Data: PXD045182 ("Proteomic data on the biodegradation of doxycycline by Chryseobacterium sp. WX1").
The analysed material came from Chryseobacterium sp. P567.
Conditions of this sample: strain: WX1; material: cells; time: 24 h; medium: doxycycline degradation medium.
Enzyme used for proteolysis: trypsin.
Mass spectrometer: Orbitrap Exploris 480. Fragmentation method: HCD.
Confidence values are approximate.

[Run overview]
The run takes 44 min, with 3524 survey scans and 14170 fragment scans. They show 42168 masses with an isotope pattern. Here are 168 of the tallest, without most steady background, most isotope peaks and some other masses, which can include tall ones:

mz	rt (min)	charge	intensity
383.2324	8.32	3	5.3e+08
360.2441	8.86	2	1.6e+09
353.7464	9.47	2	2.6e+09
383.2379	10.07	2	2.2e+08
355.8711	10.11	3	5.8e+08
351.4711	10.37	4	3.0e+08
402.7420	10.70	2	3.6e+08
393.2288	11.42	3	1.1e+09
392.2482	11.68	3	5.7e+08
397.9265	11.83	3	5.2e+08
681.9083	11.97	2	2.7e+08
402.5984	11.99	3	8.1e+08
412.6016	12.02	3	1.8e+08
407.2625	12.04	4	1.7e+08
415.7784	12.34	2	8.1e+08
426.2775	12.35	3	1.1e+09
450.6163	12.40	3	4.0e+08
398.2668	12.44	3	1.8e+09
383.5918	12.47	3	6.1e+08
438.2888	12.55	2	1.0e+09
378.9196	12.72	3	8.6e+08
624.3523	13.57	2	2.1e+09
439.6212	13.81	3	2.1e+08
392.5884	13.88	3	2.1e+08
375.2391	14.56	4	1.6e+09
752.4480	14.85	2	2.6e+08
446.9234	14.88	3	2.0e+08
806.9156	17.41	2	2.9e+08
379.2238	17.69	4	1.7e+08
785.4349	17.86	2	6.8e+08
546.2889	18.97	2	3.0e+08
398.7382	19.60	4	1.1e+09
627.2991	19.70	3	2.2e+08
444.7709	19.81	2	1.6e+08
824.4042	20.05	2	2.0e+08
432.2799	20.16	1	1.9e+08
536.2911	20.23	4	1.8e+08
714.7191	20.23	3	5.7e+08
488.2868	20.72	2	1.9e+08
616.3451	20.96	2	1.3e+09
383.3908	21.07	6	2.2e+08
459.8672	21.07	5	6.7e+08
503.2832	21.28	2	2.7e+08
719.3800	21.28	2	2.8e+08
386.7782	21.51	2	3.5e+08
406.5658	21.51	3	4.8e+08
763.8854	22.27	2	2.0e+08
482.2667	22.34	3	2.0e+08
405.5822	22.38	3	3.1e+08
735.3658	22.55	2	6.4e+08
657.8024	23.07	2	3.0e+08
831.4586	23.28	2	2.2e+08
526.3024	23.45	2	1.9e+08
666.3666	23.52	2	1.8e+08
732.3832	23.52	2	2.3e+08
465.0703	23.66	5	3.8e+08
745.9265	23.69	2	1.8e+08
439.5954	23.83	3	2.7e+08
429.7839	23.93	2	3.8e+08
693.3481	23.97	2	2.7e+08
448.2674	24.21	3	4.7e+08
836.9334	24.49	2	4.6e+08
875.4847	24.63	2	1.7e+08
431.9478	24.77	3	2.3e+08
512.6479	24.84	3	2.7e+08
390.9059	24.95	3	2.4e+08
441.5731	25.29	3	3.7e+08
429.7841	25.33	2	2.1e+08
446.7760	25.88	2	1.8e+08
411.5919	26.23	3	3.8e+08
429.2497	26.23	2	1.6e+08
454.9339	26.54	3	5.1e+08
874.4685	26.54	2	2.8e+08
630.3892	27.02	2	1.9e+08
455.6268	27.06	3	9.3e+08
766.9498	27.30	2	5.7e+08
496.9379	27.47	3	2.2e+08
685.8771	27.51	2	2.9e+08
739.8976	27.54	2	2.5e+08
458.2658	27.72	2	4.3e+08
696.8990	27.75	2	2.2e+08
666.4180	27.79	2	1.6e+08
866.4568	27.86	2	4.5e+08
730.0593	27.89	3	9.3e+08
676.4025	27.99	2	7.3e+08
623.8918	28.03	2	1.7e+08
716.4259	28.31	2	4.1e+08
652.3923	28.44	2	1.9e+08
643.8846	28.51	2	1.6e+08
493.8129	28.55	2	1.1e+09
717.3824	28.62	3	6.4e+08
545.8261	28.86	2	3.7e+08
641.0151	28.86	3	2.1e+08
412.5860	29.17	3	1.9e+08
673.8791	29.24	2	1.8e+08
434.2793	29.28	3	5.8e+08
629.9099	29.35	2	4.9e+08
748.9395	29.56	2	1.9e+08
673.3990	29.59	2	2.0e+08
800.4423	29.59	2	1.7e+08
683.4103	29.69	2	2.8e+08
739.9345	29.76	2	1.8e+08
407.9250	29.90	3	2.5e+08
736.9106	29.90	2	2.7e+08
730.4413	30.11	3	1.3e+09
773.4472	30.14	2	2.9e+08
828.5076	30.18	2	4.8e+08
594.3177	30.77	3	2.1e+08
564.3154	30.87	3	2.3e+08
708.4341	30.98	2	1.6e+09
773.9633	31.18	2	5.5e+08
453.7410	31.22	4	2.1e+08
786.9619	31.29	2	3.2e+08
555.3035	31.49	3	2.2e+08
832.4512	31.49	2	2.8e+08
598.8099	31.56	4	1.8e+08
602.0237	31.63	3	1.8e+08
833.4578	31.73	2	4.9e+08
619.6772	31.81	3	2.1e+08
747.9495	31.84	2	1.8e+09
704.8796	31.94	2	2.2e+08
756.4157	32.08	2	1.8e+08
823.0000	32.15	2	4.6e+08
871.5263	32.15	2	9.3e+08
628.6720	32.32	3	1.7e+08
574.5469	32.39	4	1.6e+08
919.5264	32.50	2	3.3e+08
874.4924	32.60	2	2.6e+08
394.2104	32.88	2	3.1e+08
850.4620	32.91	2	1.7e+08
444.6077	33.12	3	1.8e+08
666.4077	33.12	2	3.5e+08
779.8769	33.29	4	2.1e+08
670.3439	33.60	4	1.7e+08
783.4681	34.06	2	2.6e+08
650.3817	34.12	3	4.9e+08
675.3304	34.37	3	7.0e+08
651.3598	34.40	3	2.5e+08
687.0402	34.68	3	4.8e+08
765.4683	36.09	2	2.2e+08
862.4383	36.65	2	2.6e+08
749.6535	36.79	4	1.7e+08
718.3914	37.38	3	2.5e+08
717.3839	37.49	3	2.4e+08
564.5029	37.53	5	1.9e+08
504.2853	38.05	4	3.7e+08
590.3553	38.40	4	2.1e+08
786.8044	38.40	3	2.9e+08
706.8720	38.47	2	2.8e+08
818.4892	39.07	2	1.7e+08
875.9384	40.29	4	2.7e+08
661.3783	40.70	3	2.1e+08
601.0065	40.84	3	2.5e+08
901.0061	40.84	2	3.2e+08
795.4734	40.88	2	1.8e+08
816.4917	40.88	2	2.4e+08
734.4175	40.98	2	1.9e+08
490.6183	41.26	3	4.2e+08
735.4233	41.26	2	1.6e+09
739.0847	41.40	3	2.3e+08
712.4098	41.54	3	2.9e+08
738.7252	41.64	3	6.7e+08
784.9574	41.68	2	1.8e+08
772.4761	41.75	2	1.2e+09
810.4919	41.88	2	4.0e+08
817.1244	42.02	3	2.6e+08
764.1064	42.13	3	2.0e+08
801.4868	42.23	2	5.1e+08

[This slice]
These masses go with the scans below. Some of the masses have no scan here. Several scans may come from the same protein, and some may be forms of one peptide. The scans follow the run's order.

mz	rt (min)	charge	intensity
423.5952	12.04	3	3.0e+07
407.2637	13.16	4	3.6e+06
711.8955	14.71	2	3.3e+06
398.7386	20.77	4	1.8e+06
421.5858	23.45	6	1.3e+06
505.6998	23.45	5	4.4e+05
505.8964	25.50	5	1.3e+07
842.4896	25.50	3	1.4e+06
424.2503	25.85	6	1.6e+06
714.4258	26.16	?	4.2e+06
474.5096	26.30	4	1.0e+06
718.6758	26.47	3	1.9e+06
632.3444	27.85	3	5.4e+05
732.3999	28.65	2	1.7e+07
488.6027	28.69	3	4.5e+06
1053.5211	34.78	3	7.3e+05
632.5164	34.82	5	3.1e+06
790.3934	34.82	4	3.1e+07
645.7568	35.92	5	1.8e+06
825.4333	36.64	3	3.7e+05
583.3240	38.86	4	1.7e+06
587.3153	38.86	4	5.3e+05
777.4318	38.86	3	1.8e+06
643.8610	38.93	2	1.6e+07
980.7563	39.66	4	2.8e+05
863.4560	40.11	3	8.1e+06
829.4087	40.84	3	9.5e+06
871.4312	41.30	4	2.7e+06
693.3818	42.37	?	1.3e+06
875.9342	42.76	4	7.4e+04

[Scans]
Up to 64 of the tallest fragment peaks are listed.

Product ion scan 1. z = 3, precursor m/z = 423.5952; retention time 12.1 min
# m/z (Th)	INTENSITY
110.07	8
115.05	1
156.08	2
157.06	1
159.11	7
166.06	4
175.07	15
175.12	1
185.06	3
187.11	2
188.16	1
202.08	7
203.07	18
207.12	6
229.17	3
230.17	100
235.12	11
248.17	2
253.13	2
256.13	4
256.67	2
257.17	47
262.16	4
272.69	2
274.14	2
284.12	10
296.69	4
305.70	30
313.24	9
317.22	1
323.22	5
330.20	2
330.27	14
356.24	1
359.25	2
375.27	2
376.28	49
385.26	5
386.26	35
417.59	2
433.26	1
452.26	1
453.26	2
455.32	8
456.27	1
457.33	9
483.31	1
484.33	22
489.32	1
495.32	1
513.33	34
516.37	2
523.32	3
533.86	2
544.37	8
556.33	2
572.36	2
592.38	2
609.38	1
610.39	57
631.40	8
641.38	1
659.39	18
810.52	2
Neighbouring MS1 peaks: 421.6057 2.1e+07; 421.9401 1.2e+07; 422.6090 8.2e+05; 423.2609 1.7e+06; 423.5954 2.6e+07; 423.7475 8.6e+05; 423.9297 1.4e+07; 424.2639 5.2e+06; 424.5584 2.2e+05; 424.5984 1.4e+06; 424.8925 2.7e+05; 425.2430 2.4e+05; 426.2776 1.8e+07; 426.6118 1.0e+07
Labelled peaks: 376.28 y1, 513.33 y2, 257.17 y2 2+, 610.39 y3, 305.70 y3 2+, 484.33 y4 2+, 323.22 y4 3+, 533.86 y5 2+, 356.24 y5 3+, 385.26 y6 3+, 203.07 b2, 659.39 b4, 330.20 b4 2+, 359.25 y1-NH3, 495.32 y2-H2O, 592.38 y3-H2O, 185.06 b2-H2O, 284.12 b3-H2O, 641.38 b4-H2O, 175.07 a2, 274.14 a3, 631.40 a4, 417.59 parent-H2O 3+, 159.11 internal SV-CO, 187.11 internal SV, 207.12 internal PH-CO, 235.12 internal PH, 455.32 internal K[TMT6plex]P, 457.33 internal VK[TMT6plex], 544.37 internal SVK[TMT6plex], 110.07 imm(H), 230.17 intact tag
Candidate: DSVK[TMT6plex]PHK[TMT6plex], very high, 99%
Protein: Elongation factor Tu (tuf, A0A0N0ZV85, Chryseobacterium indologenes)

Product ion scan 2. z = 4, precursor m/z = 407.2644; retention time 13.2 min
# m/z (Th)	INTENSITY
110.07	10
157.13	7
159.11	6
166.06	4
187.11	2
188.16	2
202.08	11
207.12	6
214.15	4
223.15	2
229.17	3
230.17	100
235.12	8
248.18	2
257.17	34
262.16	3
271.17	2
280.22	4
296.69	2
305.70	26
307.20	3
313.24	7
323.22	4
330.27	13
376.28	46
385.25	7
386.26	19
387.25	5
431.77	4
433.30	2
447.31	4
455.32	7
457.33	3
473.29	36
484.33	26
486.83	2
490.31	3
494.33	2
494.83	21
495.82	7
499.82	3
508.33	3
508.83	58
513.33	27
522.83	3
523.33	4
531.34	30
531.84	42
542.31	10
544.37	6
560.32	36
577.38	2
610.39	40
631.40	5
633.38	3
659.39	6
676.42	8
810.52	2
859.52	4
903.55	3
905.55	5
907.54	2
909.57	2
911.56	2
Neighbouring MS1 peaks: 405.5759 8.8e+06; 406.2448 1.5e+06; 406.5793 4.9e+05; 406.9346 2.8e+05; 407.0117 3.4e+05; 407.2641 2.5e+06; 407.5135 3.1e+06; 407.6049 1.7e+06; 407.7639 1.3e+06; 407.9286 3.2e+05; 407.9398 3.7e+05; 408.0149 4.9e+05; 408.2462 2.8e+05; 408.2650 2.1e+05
Relative to scan 1, this peptide measures about 357.26 Da heavier. Recurring here: that scan's y1, y2, y2 2+, y3, y3 2+, y4 2+, y4 3+ and y6 3+. Shifted by that mass, divided by the ion's charge: scan 1's b2 to 560.32 (b3 here), b4 2+ to 508.83 (b5 2+ here).
Labelled peaks: 376.28 y1, 513.33 y2, 257.17 y2 2+, 610.39 y3, 305.70 y3 2+, 484.33 y4 2+, 323.22 y4 3+, 577.38 y6 2+, 385.25 y6 3+, 473.29 b2, 560.32 b3, 659.39 b4, 508.83 b5 2+, 542.31 b3-H2O, 499.82 b5-H2O 2+, 330.27 a1, 631.40 a4, 159.11 internal SV-CO, 187.11 internal SV, 207.12 internal PH-CO, 235.12 internal PH, 455.32 internal K[TMT6plex]P, 457.33 internal VK[TMT6plex], 544.37 internal SVK[TMT6plex], 110.07 imm(H), 230.17 intact tag
Candidate: K[TMT6plex]DSVK[TMT6plex]PHK[TMT6plex], high, 85%
Protein: Elongation factor Tu (tuf, A0A0N0ZV85, Chryseobacterium indologenes)

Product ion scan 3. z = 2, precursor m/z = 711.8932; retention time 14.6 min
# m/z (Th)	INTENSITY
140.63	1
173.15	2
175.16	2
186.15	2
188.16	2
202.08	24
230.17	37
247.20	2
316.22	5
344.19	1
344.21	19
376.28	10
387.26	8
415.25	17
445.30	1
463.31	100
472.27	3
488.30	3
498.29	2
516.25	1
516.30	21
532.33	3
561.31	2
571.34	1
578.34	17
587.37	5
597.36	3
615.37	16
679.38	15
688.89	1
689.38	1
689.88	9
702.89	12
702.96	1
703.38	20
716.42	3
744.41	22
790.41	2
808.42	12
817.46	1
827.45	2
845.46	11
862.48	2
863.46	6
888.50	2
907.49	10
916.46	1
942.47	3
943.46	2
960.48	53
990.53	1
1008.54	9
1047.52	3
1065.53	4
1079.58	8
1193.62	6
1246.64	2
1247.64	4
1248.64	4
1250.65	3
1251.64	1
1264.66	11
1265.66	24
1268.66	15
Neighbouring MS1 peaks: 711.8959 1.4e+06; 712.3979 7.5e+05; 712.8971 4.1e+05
Labelled peaks: 376.28 y1, 463.31 y2, 578.34 y3, 679.38 y4, 808.42 y5, 907.49 y6, 1008.54 y7, 1079.58 y8, 344.21 b1, 415.25 b2, 516.30 b3, 615.37 b4, 744.41 b5, 845.46 b6, 960.48 b7, 1047.52 b8, 445.30 y2-H2O, 561.31 y3-NH3, 790.41 y5-H2O, 990.53 y7-H2O, 498.29 b3-H2O, 597.36 b4-H2O, 827.45 b6-H2O, 942.47 b7-H2O, 943.46 b7-NH3, 316.22 a1, 387.26 a2, 488.30 a3, 587.37 a4, 716.42 a5, 817.46 a6, 702.89 parent-H2O 2+, 703.38 parent-NH3 2+, 230.17 intact tag
Candidate: [TMT6plex]-NATVETN[Deamidated]SK[TMT6plex], very high, 99%
Protein: Sugar phosphate nucleotidyltransferase (QX233_19430, A0AAJ1R5X5, Chryseobacterium gambrini)

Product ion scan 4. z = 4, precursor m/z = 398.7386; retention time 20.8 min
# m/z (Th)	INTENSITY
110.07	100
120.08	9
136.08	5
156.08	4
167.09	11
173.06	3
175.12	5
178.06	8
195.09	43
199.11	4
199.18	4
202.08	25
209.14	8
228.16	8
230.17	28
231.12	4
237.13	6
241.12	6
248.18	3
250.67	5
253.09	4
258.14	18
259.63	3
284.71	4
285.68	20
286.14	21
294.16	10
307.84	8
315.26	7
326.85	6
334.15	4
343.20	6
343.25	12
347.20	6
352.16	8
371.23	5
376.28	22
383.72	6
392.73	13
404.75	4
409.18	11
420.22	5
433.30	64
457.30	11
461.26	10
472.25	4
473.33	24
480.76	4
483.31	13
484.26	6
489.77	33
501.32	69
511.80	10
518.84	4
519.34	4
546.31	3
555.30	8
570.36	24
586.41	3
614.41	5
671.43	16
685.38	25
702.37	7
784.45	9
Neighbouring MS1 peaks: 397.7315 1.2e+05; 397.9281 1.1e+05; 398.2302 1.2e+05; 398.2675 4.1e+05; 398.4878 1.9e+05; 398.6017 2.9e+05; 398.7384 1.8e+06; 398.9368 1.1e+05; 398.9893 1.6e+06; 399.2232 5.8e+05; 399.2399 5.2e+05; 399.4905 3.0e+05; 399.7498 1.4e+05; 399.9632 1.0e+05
Labelled peaks: 376.28 y1, 433.30 y2, 570.36 y3, 285.68 y3 2+, 685.38 y4, 343.20 y4 2+, 784.45 y5, 392.73 y5 2+, 461.26 y6 2+, 307.84 y6 3+, 489.77 y7 2+, 326.85 y7 3+, 546.31 y8 2+, 343.25 b1, 501.32 b3, 614.41 b4, 671.43 b5, 404.75 b6 2+, 511.80 b8 2+, 383.72 y5-H2O 2+, 480.76 y7-H2O 2+, 483.31 b3-H2O, 315.26 a1, 473.33 a3, 586.41 a4, 167.09 internal GH-CO, 195.09 internal GH, 209.14 internal HV-CO, 237.13 internal HV, 253.09 internal DH, 294.16 internal GHV, 352.16 internal HVD, 409.18 internal GHVD, 110.07 imm(H), 230.17 intact tag
Candidate: [TMT6plex]-IGTIGHVDHGK[TMT6plex], very high, 99%
Protein: Elongation factor Tu (tuf, A0A0N0ZV85, Chryseobacterium indologenes)

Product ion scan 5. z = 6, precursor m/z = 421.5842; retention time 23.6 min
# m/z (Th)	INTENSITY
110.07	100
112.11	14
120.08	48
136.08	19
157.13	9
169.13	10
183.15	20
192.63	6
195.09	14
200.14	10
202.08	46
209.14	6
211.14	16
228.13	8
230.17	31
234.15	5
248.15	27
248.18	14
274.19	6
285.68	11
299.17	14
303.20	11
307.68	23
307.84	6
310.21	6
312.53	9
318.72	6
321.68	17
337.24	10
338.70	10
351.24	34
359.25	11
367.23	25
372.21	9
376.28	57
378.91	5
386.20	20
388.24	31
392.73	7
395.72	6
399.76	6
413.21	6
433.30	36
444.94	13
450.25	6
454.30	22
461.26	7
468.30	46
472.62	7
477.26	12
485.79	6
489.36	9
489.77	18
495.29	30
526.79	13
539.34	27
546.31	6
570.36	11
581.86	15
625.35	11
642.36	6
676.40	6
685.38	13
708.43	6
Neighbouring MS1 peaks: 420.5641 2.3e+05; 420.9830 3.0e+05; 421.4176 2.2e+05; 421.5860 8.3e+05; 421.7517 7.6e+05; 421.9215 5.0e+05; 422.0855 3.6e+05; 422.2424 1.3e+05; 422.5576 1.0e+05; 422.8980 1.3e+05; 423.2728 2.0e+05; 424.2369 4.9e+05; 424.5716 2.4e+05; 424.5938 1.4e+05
Compared with scan 4, this peptide measures about 932.54 Da heavier. Recurring here: that scan's y3, y3 2+, y4, y5 2+, y6 2+, y6 3+, y7 2+ and y8 2+.
Labelled peaks: 376.28 y1, 433.30 y2, 570.36 y3, 285.68 y3 2+, 685.38 y4, 392.73 y5 2+, 461.26 y6 2+, 307.84 y6 3+, 489.77 y7 2+, 546.31 y8 2+, 625.35 y10 2+, 351.24 b2 2+, 399.76 b3 2+, 468.30 b4 2+, 312.53 b4 3+, 581.86 b6 2+, 388.24 b6 3+, 444.94 b8 3+, 359.25 y1-NH3, 708.43 b9-H2O 2+, 195.09 internal GH, 200.14 internal LN-CO, 228.13 internal LN, 386.20 internal NIGT, 110.07 imm(H), 230.17 intact tag
Candidate: [TMT6plex]-NK[TMT6plex]PHLNIGTIGHVDHGK[TMT6plex], very high, 99%
Protein: Elongation factor Tu (tuf, A0A0N0ZV85, Chryseobacterium indologenes)

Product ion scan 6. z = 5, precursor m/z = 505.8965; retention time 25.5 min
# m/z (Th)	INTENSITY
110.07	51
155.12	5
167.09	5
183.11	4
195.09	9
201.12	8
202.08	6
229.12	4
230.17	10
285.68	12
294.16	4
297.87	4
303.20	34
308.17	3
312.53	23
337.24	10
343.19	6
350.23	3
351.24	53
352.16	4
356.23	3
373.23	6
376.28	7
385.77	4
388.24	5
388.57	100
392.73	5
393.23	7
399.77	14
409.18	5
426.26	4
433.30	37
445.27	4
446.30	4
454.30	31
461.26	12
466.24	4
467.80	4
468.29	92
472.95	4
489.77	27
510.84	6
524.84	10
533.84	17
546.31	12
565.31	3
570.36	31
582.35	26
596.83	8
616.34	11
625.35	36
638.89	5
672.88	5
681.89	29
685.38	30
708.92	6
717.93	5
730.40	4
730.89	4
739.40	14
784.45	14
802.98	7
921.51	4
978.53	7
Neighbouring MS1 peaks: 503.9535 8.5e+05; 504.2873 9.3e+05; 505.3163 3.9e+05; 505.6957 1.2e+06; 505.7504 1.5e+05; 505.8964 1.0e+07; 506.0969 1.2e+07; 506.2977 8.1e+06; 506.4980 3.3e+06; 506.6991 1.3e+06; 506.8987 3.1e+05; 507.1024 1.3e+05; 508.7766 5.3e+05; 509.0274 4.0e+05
Relative to scan 5, the neutral mass is about 0.98 Da heavier. The peaks in common include scan 5's y3, y3 2+, y4, y5 2+, y6 2+, y7 2+, y8 2+ and y10 2+. Moved by the same mass, divided by the ion's charge: scan 5's b6 2+ to 582.35, b6 3+ to 388.57, b8 3+ to 445.27.
Labelled peaks: 376.28 y1, 433.30 y2, 570.36 y3, 285.68 y3 2+, 685.38 y4, 343.19 y4 2+, 784.45 y5, 392.73 y5 2+, 921.51 y6, 461.26 y6 2+, 978.53 y7, 489.77 y7 2+, 546.31 y8 2+, 596.83 y9 2+, 625.35 y10 2+, 681.89 y11 2+, 739.40 y12 2+, 351.24 b2 2+, 399.77 b3 2+, 468.29 b4 2+, 312.53 b4 3+, 524.84 b5 2+, 350.23 b5 3+, 582.35 b6 2+, 388.57 b6 3+, 638.89 b7 2+, 426.26 b7 3+, 445.27 b8 3+, 717.93 b9 2+, 802.98 b11 2+, 616.34 y10-H2O 2+, 672.88 y11-H2O 2+, 730.40 y12-H2O 2+, 730.89 y12-NH3 2+, 708.92 b9-H2O 2+, 167.09 internal GH-CO, 195.09 internal GH, 201.12 internal LN[Deamidated]-CO, 229.12 internal LN[Deamidated], 294.16 internal GHV, 308.17 internal IGH, 352.16 internal HVD, 409.18 internal GHVD, 110.07 imm(H), 230.17 intact tag
Candidate: [TMT6plex]-NK[TMT6plex]PHLN[Deamidated]IGTIGHVDHGK[TMT6plex], very high, 99%
Protein: Elongation factor Tu (tuf, A0A0N0ZV85, Chryseobacterium indologenes)

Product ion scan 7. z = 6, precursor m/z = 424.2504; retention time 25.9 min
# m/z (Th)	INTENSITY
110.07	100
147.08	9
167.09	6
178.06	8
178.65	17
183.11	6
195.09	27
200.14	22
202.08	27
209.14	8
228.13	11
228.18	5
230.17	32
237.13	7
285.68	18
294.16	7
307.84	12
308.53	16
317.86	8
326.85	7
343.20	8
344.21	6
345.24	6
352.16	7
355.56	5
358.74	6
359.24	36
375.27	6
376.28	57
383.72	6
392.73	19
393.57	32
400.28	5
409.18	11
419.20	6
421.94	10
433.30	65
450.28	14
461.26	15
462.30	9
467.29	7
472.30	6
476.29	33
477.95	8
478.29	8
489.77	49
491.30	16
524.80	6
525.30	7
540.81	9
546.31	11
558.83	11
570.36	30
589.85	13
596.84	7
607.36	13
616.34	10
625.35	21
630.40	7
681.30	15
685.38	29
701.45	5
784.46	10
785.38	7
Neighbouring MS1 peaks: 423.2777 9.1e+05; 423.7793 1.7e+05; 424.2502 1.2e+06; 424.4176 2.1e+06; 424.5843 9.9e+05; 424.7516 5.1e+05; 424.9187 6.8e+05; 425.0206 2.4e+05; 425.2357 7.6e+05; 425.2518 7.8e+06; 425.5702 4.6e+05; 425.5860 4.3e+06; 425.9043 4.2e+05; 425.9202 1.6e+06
Compared with scan 5, this peptide measures about 16.00 Da heavier. Recurring here: that scan's y3 2+, y4, y5 2+, y6 2+, y6 3+, y7 2+, y8 2+ and y10 2+. Moved by the same mass, divided by the ion's charge: scan 5's b4 2+ to 476.29, b4 3+ to 317.86, b6 2+ to 589.85, b6 3+ to 393.57, b8 3+ to 450.28.
Labelled peaks: 376.28 y1, 433.30 y2, 570.36 y3, 285.68 y3 2+, 685.38 y4, 343.20 y4 2+, 784.46 y5, 392.73 y5 2+, 461.26 y6 2+, 307.84 y6 3+, 489.77 y7 2+, 326.85 y7 3+, 546.31 y8 2+, 596.84 y9 2+, 625.35 y10 2+, 344.21 b1, 476.29 b4 2+, 317.86 b4 3+, 355.56 b5 3+, 589.85 b6 2+, 393.57 b6 3+, 450.28 b8 3+, 383.72 y5-H2O 2+, 616.34 y10-H2O 2+, 467.29 b4-H2O 2+, 167.09 internal GH-CO, 195.09 internal GH, 200.14 internal LN-CO, 209.14 internal HV-CO, 228.13 internal LN, 237.13 internal HV, 294.16 internal GHV, 352.16 internal HVD, 409.18 internal GHVD, 110.07 imm(H), 230.17 intact tag
Candidate: [TMT6plex]-NK[TMT6plex]P[Oxidation]HLNIGTIGHVDHGK[TMT6plex], low, 55%; else [TMT6plex]-NK[TMT6plex]PH[Oxidation]LNIGTIGHVDHGK[TMT6plex], very low, 15%
The site of the modification is ambiguous.
Protein: Elongation factor Tu (tuf, A0A0N0ZV85, Chryseobacterium indologenes), if the peptide is right

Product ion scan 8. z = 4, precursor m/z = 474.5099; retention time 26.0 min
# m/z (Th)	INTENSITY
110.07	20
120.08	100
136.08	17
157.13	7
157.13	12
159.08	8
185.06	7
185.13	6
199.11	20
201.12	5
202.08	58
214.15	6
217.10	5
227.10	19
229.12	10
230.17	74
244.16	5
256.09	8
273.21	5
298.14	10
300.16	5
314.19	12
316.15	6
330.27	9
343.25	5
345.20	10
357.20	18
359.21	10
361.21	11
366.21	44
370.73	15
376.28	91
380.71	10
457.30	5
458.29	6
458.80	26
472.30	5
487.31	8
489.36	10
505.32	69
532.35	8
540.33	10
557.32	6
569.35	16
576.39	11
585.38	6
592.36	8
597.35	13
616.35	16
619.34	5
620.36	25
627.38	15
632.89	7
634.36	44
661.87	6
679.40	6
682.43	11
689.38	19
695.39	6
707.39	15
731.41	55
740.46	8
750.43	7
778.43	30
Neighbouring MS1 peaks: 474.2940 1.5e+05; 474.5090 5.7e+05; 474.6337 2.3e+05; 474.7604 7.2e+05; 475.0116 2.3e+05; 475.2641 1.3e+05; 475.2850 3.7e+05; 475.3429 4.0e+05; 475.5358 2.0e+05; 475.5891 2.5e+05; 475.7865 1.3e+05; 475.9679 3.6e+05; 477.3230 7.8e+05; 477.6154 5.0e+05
Labelled peaks: 376.28 y1, 505.32 y2, 634.36 y3, 731.41 y4, 366.21 y4 2+, 620.36 b3, 707.39 b4, 778.43 b5, 487.31 y2-H2O, 244.16 y2-H2O 2+, 616.35 y3-H2O, 357.20 y4-H2O 2+, 689.38 b4-H2O, 345.20 b4-H2O 2+, 380.71 b5-H2O 2+, 330.27 a1, 592.36 a3, 679.40 a4, 750.43 a5, 157.13 internal AI-CO, 159.08 internal SA, 185.13 internal AI, 199.11 internal PE-CO, 201.12 internal ID-CO, 227.10 internal PE, 229.12 internal ID, 298.14 internal APE, 300.16 internal AID, 316.15 internal IDS, 120.08 imm(F), 230.17 intact tag
Candidate: K[TMT6plex]DFSAIDSAPEEK[TMT6plex], moderate, 80%; else [TMT6plex]-KDFSAIDSAPEEK[TMT6plex], very low, 15%
The site of the modification is ambiguous.
Protein: a variant or close relative of Elongation factor Tu (tuf, A0A0N0ZV85, Chryseobacterium indologenes)

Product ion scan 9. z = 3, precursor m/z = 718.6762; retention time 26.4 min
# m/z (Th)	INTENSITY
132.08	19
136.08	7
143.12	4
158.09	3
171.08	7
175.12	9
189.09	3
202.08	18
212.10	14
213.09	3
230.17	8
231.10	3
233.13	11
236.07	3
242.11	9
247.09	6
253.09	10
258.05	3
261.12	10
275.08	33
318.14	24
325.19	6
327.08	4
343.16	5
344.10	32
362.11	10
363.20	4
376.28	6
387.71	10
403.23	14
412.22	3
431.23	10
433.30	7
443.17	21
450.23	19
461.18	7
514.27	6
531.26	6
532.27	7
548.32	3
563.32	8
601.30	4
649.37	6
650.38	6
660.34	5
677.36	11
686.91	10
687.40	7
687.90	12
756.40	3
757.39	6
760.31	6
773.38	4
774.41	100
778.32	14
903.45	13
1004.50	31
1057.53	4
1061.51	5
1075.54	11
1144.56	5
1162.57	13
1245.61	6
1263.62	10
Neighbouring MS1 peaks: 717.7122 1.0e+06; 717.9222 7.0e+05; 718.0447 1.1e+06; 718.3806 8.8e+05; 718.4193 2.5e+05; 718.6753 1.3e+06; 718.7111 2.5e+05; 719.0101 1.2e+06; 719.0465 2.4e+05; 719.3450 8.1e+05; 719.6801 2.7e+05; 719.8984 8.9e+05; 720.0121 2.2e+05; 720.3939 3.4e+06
Labelled peaks: 175.12 y1, 363.20 y3, 450.23 y4, 563.32 y5, 677.36 y6, 774.41 y7, 387.71 y7 2+, 903.45 y8, 1004.50 y9, 1075.54 y10, 1162.57 y11, 1263.62 y12, 275.08 b2, 362.11 b3, 461.18 b4, 778.32 b7, 158.09 y1-NH3, 660.34 y6-NH3, 756.40 y7-H2O, 757.39 y7-NH3, 1057.53 y10-H2O, 1144.56 y11-H2O, 1245.61 y12-H2O, 258.05 b2-NH3, 344.10 b3-H2O, 443.17 b4-H2O, 760.31 b7-H2O, 247.09 a2, 171.08 internal TS-H2O, 189.09 internal TS, 212.10 internal PN, 213.09 internal TE-H2O, 231.10 internal TE, 233.13 internal PY-CO, 261.12 internal PY, 318.14 internal PYG, 325.19 internal PNI, 412.22 internal PNIS, 431.23 internal PYGI, 136.08 imm(Y)
Candidate: NC[Carbamidomethyl]SVPYGITSATEPNISSTR, very high, 99%
Protein: Linear amide C-N hydrolase (EG352_09900, A0A5R9PIZ6, Chryseobacterium indologenes)

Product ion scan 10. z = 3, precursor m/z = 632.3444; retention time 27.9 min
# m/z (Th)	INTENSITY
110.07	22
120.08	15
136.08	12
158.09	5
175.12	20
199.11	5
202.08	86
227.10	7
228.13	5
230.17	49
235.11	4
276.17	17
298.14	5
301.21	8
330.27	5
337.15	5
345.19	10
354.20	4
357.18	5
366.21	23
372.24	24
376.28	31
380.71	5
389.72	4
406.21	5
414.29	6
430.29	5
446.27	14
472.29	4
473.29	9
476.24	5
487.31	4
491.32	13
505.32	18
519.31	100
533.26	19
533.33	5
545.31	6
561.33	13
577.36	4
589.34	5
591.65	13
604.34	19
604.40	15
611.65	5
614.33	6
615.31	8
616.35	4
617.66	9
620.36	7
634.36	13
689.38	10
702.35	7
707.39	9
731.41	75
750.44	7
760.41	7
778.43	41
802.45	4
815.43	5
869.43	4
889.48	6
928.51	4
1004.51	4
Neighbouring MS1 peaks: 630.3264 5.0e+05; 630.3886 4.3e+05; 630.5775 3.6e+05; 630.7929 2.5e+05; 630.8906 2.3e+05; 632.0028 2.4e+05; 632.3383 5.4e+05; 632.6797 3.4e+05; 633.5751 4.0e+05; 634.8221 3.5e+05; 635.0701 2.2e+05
Labelled peaks: 376.28 y1, 505.32 y2, 634.36 y3, 731.41 y4, 366.21 y4 2+, 802.45 y5, 889.48 y6, 1004.51 y7, 473.29 b2, 620.36 b3, 707.39 b4, 354.20 b4 2+, 778.43 b5, 389.72 b5 2+, 487.31 y2-H2O, 616.35 y3-H2O, 689.38 b4-H2O, 345.19 b4-H2O 2+, 760.41 b5-H2O, 380.71 b5-H2O 2+, 330.27 a1, 750.44 a5, 298.14 internal APE, 120.08 imm(F), 230.17 intact tag
Candidate: K[TMT6plex]DFSAIDSAPEEK[TMT6plex], moderate, 80%; else [TMT6plex]-KDFSAIDSAPEEK[TMT6plex], very low, 20%
The site of the modification is ambiguous.
Protein: a variant or close relative of Elongation factor Tu (tuf, A0A0N0ZV85, Chryseobacterium indologenes)

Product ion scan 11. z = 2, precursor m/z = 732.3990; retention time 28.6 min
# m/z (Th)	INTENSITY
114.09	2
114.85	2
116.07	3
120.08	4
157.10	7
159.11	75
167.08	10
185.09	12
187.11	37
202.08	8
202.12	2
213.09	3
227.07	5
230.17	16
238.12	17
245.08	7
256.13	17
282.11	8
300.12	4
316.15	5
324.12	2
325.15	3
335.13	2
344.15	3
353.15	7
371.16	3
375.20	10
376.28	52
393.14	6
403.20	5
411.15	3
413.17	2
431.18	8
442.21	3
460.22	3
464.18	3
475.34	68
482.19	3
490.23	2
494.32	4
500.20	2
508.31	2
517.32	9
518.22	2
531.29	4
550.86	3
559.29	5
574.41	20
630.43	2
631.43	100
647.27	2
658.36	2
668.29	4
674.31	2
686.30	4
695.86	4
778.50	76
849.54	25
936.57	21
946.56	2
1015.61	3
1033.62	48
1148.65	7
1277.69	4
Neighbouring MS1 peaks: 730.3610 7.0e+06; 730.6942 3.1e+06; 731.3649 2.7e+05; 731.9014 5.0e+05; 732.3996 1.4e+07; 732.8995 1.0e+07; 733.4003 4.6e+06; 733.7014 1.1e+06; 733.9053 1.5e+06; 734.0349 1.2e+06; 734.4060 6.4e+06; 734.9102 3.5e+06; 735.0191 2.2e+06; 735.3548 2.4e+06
Labelled peaks: 376.28 y1, 475.34 y2, 574.41 y3, 631.43 y4, 778.50 y5, 849.54 y6, 936.57 y7, 1033.62 y8, 517.32 y8 2+, 1148.65 y9, 1277.69 y10, 187.11 b2, 316.15 b3, 431.18 b4, 686.30 b7, 1015.61 y8-H2O, 508.31 y8-H2O 2+, 413.17 b4-H2O, 668.29 b7-H2O, 159.11 a2, 157.10 internal GV, 167.08 internal PS-H2O, 185.09 internal PS, 213.09 internal DP, 227.07 internal ED-H2O, 238.12 internal PSA-H2O, 245.08 internal ED, 256.13 internal PSA, 282.11 internal DPS-H2O, 300.12 internal DPS, 344.15 internal VED, 371.16 internal DPSA, 375.20 internal AFGV, 403.20 internal PSAF, 460.22 internal PSAFG, 559.29 internal PSAFGV, 120.08 imm(F), 230.17 intact tag
Candidate: SVEDPSAFGVVK[TMT6plex], very high, 99%
Protein: Sugar phosphate nucleotidyltransferase (QX233_19430, A0AAJ1R5X5, Chryseobacterium gambrini)

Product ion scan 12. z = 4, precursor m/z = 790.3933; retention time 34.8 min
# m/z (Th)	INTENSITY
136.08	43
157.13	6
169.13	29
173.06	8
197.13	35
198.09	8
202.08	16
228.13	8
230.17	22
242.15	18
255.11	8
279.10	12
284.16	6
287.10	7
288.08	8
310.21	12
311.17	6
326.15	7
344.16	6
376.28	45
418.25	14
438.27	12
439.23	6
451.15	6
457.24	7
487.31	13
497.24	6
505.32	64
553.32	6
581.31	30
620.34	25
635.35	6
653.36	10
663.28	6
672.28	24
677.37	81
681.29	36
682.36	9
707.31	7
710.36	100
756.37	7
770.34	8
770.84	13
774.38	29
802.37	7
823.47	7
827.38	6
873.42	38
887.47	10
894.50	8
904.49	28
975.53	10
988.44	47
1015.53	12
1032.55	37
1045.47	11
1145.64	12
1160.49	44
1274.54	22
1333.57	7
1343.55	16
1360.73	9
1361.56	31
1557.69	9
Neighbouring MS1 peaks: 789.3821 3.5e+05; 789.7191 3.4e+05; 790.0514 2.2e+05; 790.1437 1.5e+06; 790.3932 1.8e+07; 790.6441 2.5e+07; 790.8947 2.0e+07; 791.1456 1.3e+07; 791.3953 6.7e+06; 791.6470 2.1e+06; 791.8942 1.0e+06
Labelled peaks: 376.28 y1, 505.32 y2, 620.34 y3, 677.37 y4, 904.49 y6, 975.53 y7, 1032.55 y8, 1145.64 y9, 1360.73 y12, 418.25 b2, 581.31 b3, 710.36 b4, 873.42 b5, 988.44 b6, 1045.47 b7, 1160.49 b8, 1274.54 b9, 1361.56 b10, 1557.69 b12, 487.31 y2-H2O, 774.38 y5-NH3, 887.47 y6-NH3, 1015.53 y8-NH3, 1343.55 b10-H2O, 553.32 a3, 682.36 a4, 1333.57 a10, 169.13 internal PV-CO, 173.06 internal DG, 197.13 internal PV, 228.13 internal LN, 242.15 internal IQ, 279.10 internal YD, 284.16 internal SPV, 287.10 internal GDN, 288.08 internal DGD, 310.21 internal PVI, 344.16 internal QGSA, 438.27 internal PVIQ, 451.15 internal YDGD, 136.08 imm(Y), 230.17 intact tag
Candidate: [TMT6plex]-STYEYDGDNSPVIQGSALGALNGDEK[TMT6plex], very high, 99%
Protein: Elongation factor Tu (tuf, A0A0N0ZV85, Chryseobacterium indologenes)

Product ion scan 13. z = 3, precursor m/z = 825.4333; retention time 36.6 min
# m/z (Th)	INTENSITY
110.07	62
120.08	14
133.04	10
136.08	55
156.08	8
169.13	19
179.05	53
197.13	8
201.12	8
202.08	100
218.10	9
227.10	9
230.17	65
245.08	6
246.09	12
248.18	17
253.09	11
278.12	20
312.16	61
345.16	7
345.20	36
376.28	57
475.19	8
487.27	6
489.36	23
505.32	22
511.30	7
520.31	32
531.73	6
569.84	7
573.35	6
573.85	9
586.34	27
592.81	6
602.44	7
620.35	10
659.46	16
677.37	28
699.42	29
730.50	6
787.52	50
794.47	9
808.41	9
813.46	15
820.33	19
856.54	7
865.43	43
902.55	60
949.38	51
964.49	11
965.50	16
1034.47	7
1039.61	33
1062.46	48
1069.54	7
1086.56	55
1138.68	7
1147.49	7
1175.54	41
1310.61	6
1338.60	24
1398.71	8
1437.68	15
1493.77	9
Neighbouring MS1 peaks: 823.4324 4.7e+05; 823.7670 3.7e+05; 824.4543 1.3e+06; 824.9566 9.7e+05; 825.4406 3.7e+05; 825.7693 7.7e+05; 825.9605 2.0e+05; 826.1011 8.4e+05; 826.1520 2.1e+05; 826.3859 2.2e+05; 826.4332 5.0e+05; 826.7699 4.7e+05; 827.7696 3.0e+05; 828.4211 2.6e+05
Labelled peaks: 376.28 y1, 505.32 y2, 620.35 y3, 677.37 y4, 808.41 y5, 865.43 y6, 964.49 y7, 487.27 b3, 586.34 b4, 699.42 b5, 813.46 b6, 1086.56 b9, 1069.54 b9-NH3, 1493.77 b13-NH3, 246.09 internal GMG, 312.16 internal DPV, 345.16 internal VGMG, 230.17 intact tag
Candidate: [TMT6plex]-EAGVINTGDPVDIVGMGDEK[TMT6plex], very high, 99%
Protein: Elongation factor Tu (tuf, A0A0N0ZV85, Chryseobacterium indologenes)

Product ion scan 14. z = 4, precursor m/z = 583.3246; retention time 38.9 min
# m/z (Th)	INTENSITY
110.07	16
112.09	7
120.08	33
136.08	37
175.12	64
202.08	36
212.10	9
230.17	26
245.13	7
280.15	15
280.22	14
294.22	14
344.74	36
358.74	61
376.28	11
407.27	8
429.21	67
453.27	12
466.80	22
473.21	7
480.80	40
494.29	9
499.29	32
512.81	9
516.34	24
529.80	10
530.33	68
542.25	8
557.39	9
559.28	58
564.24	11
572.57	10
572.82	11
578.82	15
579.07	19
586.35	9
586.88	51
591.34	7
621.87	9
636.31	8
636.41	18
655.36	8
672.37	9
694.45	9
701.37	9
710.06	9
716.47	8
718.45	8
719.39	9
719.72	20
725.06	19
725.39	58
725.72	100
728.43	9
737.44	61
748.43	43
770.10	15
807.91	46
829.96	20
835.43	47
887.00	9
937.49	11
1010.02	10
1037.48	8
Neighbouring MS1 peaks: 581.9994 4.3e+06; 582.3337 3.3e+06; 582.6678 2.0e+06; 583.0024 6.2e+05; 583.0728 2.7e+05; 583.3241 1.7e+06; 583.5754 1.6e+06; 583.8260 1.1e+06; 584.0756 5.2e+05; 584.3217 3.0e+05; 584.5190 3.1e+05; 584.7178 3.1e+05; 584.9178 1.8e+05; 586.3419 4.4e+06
Labelled peaks: 175.12 y1, 559.28 y5, 280.15 y5 2+, 672.37 y6, 835.43 y7, 636.31 y11 2+, 807.91 y14 2+, 294.22 b1 2+, 716.47 b2, 358.74 b2 2+, 407.27 b3 2+, 480.80 b4 2+, 530.33 b5 2+, 586.88 b6 2+, 636.41 b7 2+, 748.43 b9 2+, 829.96 b10 2+, 542.25 y5-NH3, 578.82 parent-H2O 4+, 579.07 parent-NH3 4+, 245.13 internal PF, 112.09 imm(R-NH3), 120.08 imm(F), 136.08 imm(Y), 230.17 intact tag
Candidate: [TMT6plex]-K[TMT6plex]EPFVIVSDYIPGTER and a sodium ion in place of a proton (+21.982 Da), position not fixed by the fragments, high, 90%
Protein: Linear amide C-N hydrolase (EG352_09900, A0A5R9PIZ6, Chryseobacterium indologenes)

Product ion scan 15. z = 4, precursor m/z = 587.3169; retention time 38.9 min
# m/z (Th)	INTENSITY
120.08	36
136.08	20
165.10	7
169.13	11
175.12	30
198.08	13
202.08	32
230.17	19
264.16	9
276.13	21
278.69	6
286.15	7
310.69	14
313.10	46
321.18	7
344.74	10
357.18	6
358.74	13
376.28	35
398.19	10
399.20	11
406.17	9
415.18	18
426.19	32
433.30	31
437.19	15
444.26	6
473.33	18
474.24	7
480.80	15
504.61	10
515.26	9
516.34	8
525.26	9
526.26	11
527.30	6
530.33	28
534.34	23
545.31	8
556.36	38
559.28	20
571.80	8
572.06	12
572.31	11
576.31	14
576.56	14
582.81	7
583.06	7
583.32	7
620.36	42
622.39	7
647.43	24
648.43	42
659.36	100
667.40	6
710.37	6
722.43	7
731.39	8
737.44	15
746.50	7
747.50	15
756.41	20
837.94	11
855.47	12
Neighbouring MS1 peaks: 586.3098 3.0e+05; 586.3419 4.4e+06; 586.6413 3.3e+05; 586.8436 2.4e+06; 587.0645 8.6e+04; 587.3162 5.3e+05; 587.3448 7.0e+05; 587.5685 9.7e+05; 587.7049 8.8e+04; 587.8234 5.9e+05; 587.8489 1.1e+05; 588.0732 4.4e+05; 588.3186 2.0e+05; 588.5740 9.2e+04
Labelled peaks: 175.12 y1, 559.28 y5, 358.74 b2 2+, 480.80 b4 2+, 530.33 b5 2+, 756.41 b9 2+, 837.94 b10 2+, 286.15 y2-H2O, 582.81 parent-H2O 4+, 583.06 parent-NH3 4+, 120.08 imm(F), 136.08 imm(Y), 230.17 intact tag, 583.32 parent-NH3 4+ isotope
Candidate: [TMT6plex]-K[TMT6plex]EPFVIVSDYIPGTER, carrying a calcium ion in place of two protons (+37.947 Da) at an undetermined site, low, 40%
Protein: Linear amide C-N hydrolase (EG352_09900, A0A5R9PIZ6, Chryseobacterium indologenes), if the peptide is right

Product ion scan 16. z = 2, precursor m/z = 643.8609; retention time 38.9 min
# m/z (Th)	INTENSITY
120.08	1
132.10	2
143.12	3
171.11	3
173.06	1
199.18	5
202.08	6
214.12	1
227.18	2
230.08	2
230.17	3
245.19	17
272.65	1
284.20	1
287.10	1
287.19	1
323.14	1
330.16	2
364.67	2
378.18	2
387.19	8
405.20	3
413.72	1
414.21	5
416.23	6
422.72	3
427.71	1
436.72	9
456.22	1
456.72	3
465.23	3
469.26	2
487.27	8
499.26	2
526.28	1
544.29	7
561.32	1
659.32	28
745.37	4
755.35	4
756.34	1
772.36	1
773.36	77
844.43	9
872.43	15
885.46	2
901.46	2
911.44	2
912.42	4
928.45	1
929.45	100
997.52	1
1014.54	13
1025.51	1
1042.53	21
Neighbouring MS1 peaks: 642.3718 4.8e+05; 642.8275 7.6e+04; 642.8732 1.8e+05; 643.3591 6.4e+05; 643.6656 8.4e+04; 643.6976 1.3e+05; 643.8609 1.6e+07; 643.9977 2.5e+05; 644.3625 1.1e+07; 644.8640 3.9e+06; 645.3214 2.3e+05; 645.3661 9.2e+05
Labelled peaks: 132.10 y1, 245.19 y2, 287.19 b1, 416.23 b2, 487.27 b3, 544.29 b4, 659.32 b5, 773.36 b6, 872.43 b7, 929.45 b8, 1042.53 b9, 227.18 y2-H2O, 469.26 b3-H2O, 526.28 b4-H2O, 755.35 b6-H2O, 756.34 b6-NH3, 911.44 b8-H2O, 912.42 b8-NH3, 1025.51 b9-NH3, 745.37 a6, 844.43 a7, 901.46 a8, 1014.54 a9, 143.12 internal GL-CO, 171.11 internal GL, 173.06 internal GD, 214.12 internal NV, 230.08 internal DN, 284.20 internal GLL, 287.10 internal GDN, 230.17 intact tag
Candidate: [TMT6plex]-GEAGDNVGLLL, very high, 99%
Protein: Elongation factor Tu (tuf, A0A0N0ZV85, Chryseobacterium indologenes)

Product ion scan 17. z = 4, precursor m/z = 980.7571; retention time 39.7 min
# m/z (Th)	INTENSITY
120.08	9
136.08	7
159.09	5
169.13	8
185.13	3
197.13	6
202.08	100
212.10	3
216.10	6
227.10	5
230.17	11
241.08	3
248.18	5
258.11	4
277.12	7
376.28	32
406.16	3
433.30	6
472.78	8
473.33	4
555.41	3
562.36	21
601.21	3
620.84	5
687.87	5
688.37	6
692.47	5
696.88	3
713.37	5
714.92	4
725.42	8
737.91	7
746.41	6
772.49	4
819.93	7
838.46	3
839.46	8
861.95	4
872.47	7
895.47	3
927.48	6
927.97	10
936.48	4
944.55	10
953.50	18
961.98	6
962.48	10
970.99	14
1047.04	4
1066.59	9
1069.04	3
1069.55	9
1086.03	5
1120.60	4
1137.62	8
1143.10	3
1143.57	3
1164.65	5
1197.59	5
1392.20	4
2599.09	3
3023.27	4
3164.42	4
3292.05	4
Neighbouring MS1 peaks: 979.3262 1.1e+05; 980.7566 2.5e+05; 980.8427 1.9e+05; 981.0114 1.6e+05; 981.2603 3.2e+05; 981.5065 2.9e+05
Labelled peaks: 376.28 y1, 562.36 y2, 725.42 y3, 839.46 y4, 953.50 y5, 1066.59 y6, 1137.62 y7, 555.41 b3, 692.47 b4, 944.55 b6, 472.78 b6 2+, 696.88 b10 2+, 746.41 b11 2+, 936.48 y5-NH3, 1120.60 y7-NH3, 687.87 b10-H2O 2+, 1197.59 b19-H2O 2+, 120.08 imm(F), 136.08 imm(Y), 159.09 imm(W), 230.17 intact tag, 688.37 b10-H2O 2+ isotope
Candidate: [TMT6plex]-LVIHHDPSYTVMTN[Deamidated]SPIFEEQLALNNYWK[TMT6plex] via the M+1 peak, low, 55%; else [TMT6plex]-LVIHHDPSYTVMTN[Deamidated]SPIFEEQ[Deamidated]LALNNYWK[TMT6plex], very low, 20%; else [TMT6plex]-LVIHHDPSYTVMTNSPIFEEQ[Deamidated]LALNNYWK[TMT6plex] via the M+1 peak, very low, 10%
A deamidated peptide is hard to tell from a heavier isotope of the unmodified one.
Protein: Linear amide C-N hydrolase (EG352_09900, A0A5R9PIZ6, Chryseobacterium indologenes)

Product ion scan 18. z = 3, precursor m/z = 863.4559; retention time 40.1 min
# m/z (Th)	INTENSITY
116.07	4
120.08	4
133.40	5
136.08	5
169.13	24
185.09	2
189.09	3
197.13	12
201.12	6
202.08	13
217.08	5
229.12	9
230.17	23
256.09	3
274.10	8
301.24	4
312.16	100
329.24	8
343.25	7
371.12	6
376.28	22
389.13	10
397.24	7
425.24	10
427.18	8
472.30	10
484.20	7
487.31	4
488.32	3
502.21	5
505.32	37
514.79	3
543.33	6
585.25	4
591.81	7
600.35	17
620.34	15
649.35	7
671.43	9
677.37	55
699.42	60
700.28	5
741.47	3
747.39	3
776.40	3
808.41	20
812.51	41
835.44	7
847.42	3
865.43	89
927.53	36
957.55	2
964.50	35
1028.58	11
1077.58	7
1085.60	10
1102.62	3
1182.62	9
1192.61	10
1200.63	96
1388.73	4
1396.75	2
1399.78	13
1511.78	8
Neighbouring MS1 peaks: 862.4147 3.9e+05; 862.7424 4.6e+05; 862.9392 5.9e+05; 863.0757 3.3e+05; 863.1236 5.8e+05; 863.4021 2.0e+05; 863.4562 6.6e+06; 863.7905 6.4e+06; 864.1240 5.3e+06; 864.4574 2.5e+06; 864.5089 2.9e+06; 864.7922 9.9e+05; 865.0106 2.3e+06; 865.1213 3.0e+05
Against scan 13, this peptide measures about 114.07 Da heavier. Shared peaks include scan 13's y1, y2, y3, y4, y5, y6 and y7. Moved by the same mass: that scan's b6 to 927.53 (b7 here), b9 to 1200.63 (b10 here).
Labelled peaks: 376.28 y1, 505.32 y2, 620.34 y3, 677.37 y4, 808.41 y5, 865.43 y6, 964.50 y7, 1077.58 y8, 1192.61 y9, 1388.73 y11, 343.25 b1, 472.30 b2, 543.33 b3, 600.35 b4, 699.42 b5, 812.51 b6, 927.53 b7, 1028.58 b8, 1085.60 b9, 1200.63 b10, 1396.75 b12, 1511.78 b13, 487.31 y2-H2O, 847.42 y6-H2O, 1182.62 b10-H2O, 671.43 a5, 169.13 internal PV-CO, 189.09 internal N[Deamidated]T-CO, 197.13 internal PV, 201.12 internal IN[Deamidated]-CO, 217.08 internal N[Deamidated]T, 229.12 internal IN[Deamidated], 256.09 internal N[Deamidated]TG-H2O, 274.10 internal N[Deamidated]TG, 312.16 internal DPV, 389.13 internal N[Deamidated]TGD, 425.24 internal PVDI, 427.18 internal DPVD, 230.17 intact tag
Candidate: [TMT6plex]-IEAGVIN[Deamidated]TGDPVDIVGMGDEK[TMT6plex], very high, 99%
Protein: Elongation factor Tu (tuf, A0A0N0ZV85, Chryseobacterium indologenes)

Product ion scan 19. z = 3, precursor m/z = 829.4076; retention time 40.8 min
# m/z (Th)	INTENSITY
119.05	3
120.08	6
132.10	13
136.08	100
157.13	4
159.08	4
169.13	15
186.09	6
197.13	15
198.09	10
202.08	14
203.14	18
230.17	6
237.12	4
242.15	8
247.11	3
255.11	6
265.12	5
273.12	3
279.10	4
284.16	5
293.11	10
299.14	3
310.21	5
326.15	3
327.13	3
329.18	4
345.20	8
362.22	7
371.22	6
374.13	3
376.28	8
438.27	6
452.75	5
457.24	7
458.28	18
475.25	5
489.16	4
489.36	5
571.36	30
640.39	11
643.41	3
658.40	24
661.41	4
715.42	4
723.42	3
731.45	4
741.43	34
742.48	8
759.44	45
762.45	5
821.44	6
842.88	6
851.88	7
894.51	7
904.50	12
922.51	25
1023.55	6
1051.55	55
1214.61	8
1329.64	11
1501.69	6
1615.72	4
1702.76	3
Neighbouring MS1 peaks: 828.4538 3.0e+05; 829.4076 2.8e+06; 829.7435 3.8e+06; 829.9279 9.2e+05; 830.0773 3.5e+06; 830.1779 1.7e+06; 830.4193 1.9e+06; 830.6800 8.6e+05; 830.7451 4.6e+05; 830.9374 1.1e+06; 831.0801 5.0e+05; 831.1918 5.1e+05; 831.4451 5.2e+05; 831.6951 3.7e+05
Labelled peaks: 132.10 y1, 203.14 y2, 475.25 y5, 345.20 b1, 458.28 b2, 571.36 b3, 658.40 b4, 759.44 b5, 922.51 b6, 1051.55 b7, 1214.61 b8, 1329.64 b9, 1501.69 b11, 1615.72 b12, 1702.76 b13, 329.18 y4-H2O, 457.24 y5-H2O, 640.39 b4-H2O, 741.43 b5-H2O, 904.50 b6-H2O, 731.45 a5, 894.51 a6, 1023.55 a7, 159.08 internal SA, 169.13 internal PV-CO, 186.09 internal QG, 197.13 internal PV, 237.12 internal TY-CO, 242.15 internal IQ, 247.11 internal TY-H2O, 255.11 internal QGS-H2O, 265.12 internal TY, 273.12 internal QGS, 279.10 internal YD, 284.16 internal SPV, 293.11 internal YE, 299.14 internal NSP, 310.21 internal PVI, 374.13 internal GDNS, 438.27 internal PVIQ, 136.08 imm(Y), 230.17 intact tag
Candidate: [TMT6plex]-DLLSTYEYDGDNSPVIQGSAL, very high, 99%
Protein: Elongation factor Tu (tuf, A0A0N0ZV85, Chryseobacterium indologenes)

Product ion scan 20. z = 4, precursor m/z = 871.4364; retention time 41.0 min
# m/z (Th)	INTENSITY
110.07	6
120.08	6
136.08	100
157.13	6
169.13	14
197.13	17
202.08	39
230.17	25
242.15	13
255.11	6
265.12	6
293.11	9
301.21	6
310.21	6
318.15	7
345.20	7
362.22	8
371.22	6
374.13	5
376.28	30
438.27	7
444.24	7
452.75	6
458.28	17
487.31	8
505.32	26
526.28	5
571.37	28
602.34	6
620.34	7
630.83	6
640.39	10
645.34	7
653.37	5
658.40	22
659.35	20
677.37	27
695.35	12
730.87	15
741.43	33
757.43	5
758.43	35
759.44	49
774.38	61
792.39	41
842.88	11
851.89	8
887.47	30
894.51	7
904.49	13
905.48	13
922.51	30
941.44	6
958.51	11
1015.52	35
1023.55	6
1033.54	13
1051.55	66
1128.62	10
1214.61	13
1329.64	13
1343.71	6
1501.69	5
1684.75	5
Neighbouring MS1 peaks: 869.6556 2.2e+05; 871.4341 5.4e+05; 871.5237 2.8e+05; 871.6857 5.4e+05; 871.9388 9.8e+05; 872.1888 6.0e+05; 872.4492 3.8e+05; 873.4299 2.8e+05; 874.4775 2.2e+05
Against scan 12, this peptide measures about 324.17 Da heavier. Shared peaks include scan 12's y1, y2, y3 and y4.
Labelled peaks: 376.28 y1, 505.32 y2, 620.34 y3, 677.37 y4, 774.38 y5, 887.47 y6, 444.24 y6 2+, 958.51 y7, 1015.52 y8, 1128.62 y9, 1343.71 y12, 345.20 b1, 458.28 b2, 571.37 b3, 658.40 b4, 759.44 b5, 922.51 b6, 1051.55 b7, 1214.61 b8, 1329.64 b9, 1501.69 b11, 487.31 y2-H2O, 602.34 y3-H2O, 659.35 y4-H2O, 640.39 b4-H2O, 741.43 b5-H2O, 904.49 b6-H2O, 1033.54 b7-H2O, 1684.75 b13-H2O, 894.51 a6, 1023.55 a7, 169.13 internal PV-CO, 197.13 internal PV, 242.15 internal IQ, 265.12 internal TY, 293.11 internal YE, 310.21 internal PVI, 374.13 internal GDNS, 438.27 internal PVIQ, 136.08 imm(Y), 230.17 intact tag
Candidate: [TMT6plex]-DLLSTYEYDGDNSPVIQGSALGALN[Ammonia-loss]GDEK[TMT6plex], moderate, 75%
Protein: Elongation factor Tu (tuf, A0A0N0ZV85, Chryseobacterium indologenes), if the peptide is right

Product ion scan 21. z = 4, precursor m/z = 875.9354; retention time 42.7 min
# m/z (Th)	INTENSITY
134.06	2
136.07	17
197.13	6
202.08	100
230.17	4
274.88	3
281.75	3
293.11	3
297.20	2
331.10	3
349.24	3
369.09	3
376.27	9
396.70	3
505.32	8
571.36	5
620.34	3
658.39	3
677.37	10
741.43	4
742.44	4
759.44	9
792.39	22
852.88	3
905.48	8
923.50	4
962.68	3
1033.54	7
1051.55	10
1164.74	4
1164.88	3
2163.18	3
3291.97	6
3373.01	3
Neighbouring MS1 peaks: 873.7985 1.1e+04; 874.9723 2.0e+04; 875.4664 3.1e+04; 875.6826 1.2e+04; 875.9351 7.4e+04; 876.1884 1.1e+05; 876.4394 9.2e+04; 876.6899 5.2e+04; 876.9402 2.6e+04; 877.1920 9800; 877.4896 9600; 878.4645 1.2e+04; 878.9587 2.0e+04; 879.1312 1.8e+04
Against scan 12, the neutral mass is about 342.17 Da heavier. The peaks in common include that scan's y1, y2, y3 and y4.
Labelled peaks: 376.27 y1, 505.32 y2, 620.34 y3, 677.37 y4, 792.39 y5, 396.70 y5 2+, 905.48 y6, 1033.54 y8, 571.36 b3, 658.39 b4, 759.44 b5, 1051.55 b7, 741.43 b5-H2O, 197.13 internal PV, 293.11 internal YE, 136.07 imm(Y), 230.17 intact tag
Candidate: [TMT6plex]-DLLSTYEYDGDNSPVIQGSALGALN[Deamidated]GDEK[TMT6plex], high, 90%
Protein: Elongation factor Tu (tuf, A0A0N0ZV85, Chryseobacterium indologenes)

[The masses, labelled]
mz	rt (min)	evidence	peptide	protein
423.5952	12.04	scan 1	DSVK[TMT6plex]PHK[TMT6plex]	tuf
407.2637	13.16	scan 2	K[TMT6plex]DSVK[TMT6plex]PHK[TMT6plex]	tuf
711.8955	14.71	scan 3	[TMT6plex]-NATVETN[Deamidated]SK[TMT6plex]	Sugar phosphate nucleotidyltransferase (A0AAJ1R5X5)
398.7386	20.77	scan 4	[TMT6plex]-IGTIGHVDHGK[TMT6plex]	tuf
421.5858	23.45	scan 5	[TMT6plex]-NK[TMT6plex]PHLNIGTIGHVDHGK[TMT6plex]	tuf
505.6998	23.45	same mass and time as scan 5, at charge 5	[TMT6plex]-NK[TMT6plex]PHLNIGTIGHVDHGK[TMT6plex]	tuf
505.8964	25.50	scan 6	[TMT6plex]-NK[TMT6plex]PHLN[Deamidated]IGTIGHVDHGK[TMT6plex]	tuf
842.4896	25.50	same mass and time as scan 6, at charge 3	[TMT6plex]-NK[TMT6plex]PHLN[Deamidated]IGTIGHVDHGK[TMT6plex]	tuf
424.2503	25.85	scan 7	[TMT6plex]-NK[TMT6plex]P[Oxidation]HLNIGTIGHVDHGK[TMT6plex] (uncertain)	tuf, if the peptide is right
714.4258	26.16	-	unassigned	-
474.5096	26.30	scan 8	K[TMT6plex]DFSAIDSAPEEK[TMT6plex] (site uncertain)	a variant or close relative of tuf
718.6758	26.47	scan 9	NC[Carbamidomethyl]SVPYGITSATEPNISSTR	Linear amide C-N hydrolase (A0A5R9PIZ6)
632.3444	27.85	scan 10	K[TMT6plex]DFSAIDSAPEEK[TMT6plex] (site uncertain)	a variant or close relative of tuf
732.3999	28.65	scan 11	SVEDPSAFGVVK[TMT6plex]	Sugar phosphate nucleotidyltransferase (A0AAJ1R5X5)
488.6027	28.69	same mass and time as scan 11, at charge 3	SVEDPSAFGVVK[TMT6plex]	Sugar phosphate nucleotidyltransferase (A0AAJ1R5X5)
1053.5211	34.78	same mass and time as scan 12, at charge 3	[TMT6plex]-STYEYDGDNSPVIQGSALGALNGDEK[TMT6plex]	tuf
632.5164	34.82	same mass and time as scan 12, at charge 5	[TMT6plex]-STYEYDGDNSPVIQGSALGALNGDEK[TMT6plex]	tuf
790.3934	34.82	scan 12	[TMT6plex]-STYEYDGDNSPVIQGSALGALNGDEK[TMT6plex]	tuf
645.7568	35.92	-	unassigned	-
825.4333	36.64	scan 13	[TMT6plex]-EAGVINTGDPVDIVGMGDEK[TMT6plex]	tuf
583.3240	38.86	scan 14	[TMT6plex]-K[TMT6plex]EPFVIVSDYIPGTER + a sodium ion in place of a proton (+21.982 Da) (site open)	Linear amide C-N hydrolase (A0A5R9PIZ6)
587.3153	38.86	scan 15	[TMT6plex]-K[TMT6plex]EPFVIVSDYIPGTER plus a calcium ion in place of two protons (+37.947 Da), site not determined (only a guess)	Linear amide C-N hydrolase (A0A5R9PIZ6), if the peptide is right
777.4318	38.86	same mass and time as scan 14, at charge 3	[TMT6plex]-K[TMT6plex]EPFVIVSDYIPGTER with a sodium ion in place of a proton (+21.982 Da); the site is not settled	Linear amide C-N hydrolase (A0A5R9PIZ6)
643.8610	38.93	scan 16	[TMT6plex]-GEAGDNVGLLL	tuf
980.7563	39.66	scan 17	[TMT6plex]-LVIHHDPSYTVMTN[Deamidated]SPIFEEQLALNNYWK[TMT6plex] via the M+1 peak (uncertain)	Linear amide C-N hydrolase (A0A5R9PIZ6)
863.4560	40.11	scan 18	[TMT6plex]-IEAGVIN[Deamidated]TGDPVDIVGMGDEK[TMT6plex]	tuf
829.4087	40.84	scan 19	[TMT6plex]-DLLSTYEYDGDNSPVIQGSAL	tuf
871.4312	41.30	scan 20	[TMT6plex]-DLLSTYEYDGDNSPVIQGSALGALN[Ammonia-loss]GDEK[TMT6plex] (uncertain)	tuf, if the peptide is right
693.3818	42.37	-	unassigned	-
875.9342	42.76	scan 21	[TMT6plex]-DLLSTYEYDGDNSPVIQGSALGALN[Deamidated]GDEK[TMT6plex]	tuf

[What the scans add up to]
- Scans 1, 2, 4, 5, 6, 8, 10, 12, 13, 16, 18, 19 and 21: 11 peptides of Elongation factor Tu (tuf, A0A0N0ZV85, Chryseobacterium indologenes) or of its close relatives. Scans 7 and 20 may belong here too.
- Scans 3 and 11: 2 peptides of Sugar phosphate nucleotidyltransferase (QX233_19430, A0AAJ1R5X5, Chryseobacterium gambrini). These scans cover residues 131-142 and 226-234 of its 338 residues.
- Scans 9, 14 and 17: 3 peptides of Linear amide C-N hydrolase (EG352_09900, A0A5R9PIZ6, Chryseobacterium indologenes). These scans cover residues 146-161, 186-214 and 261-280 of its 349 residues. Scan 15 may belong here too.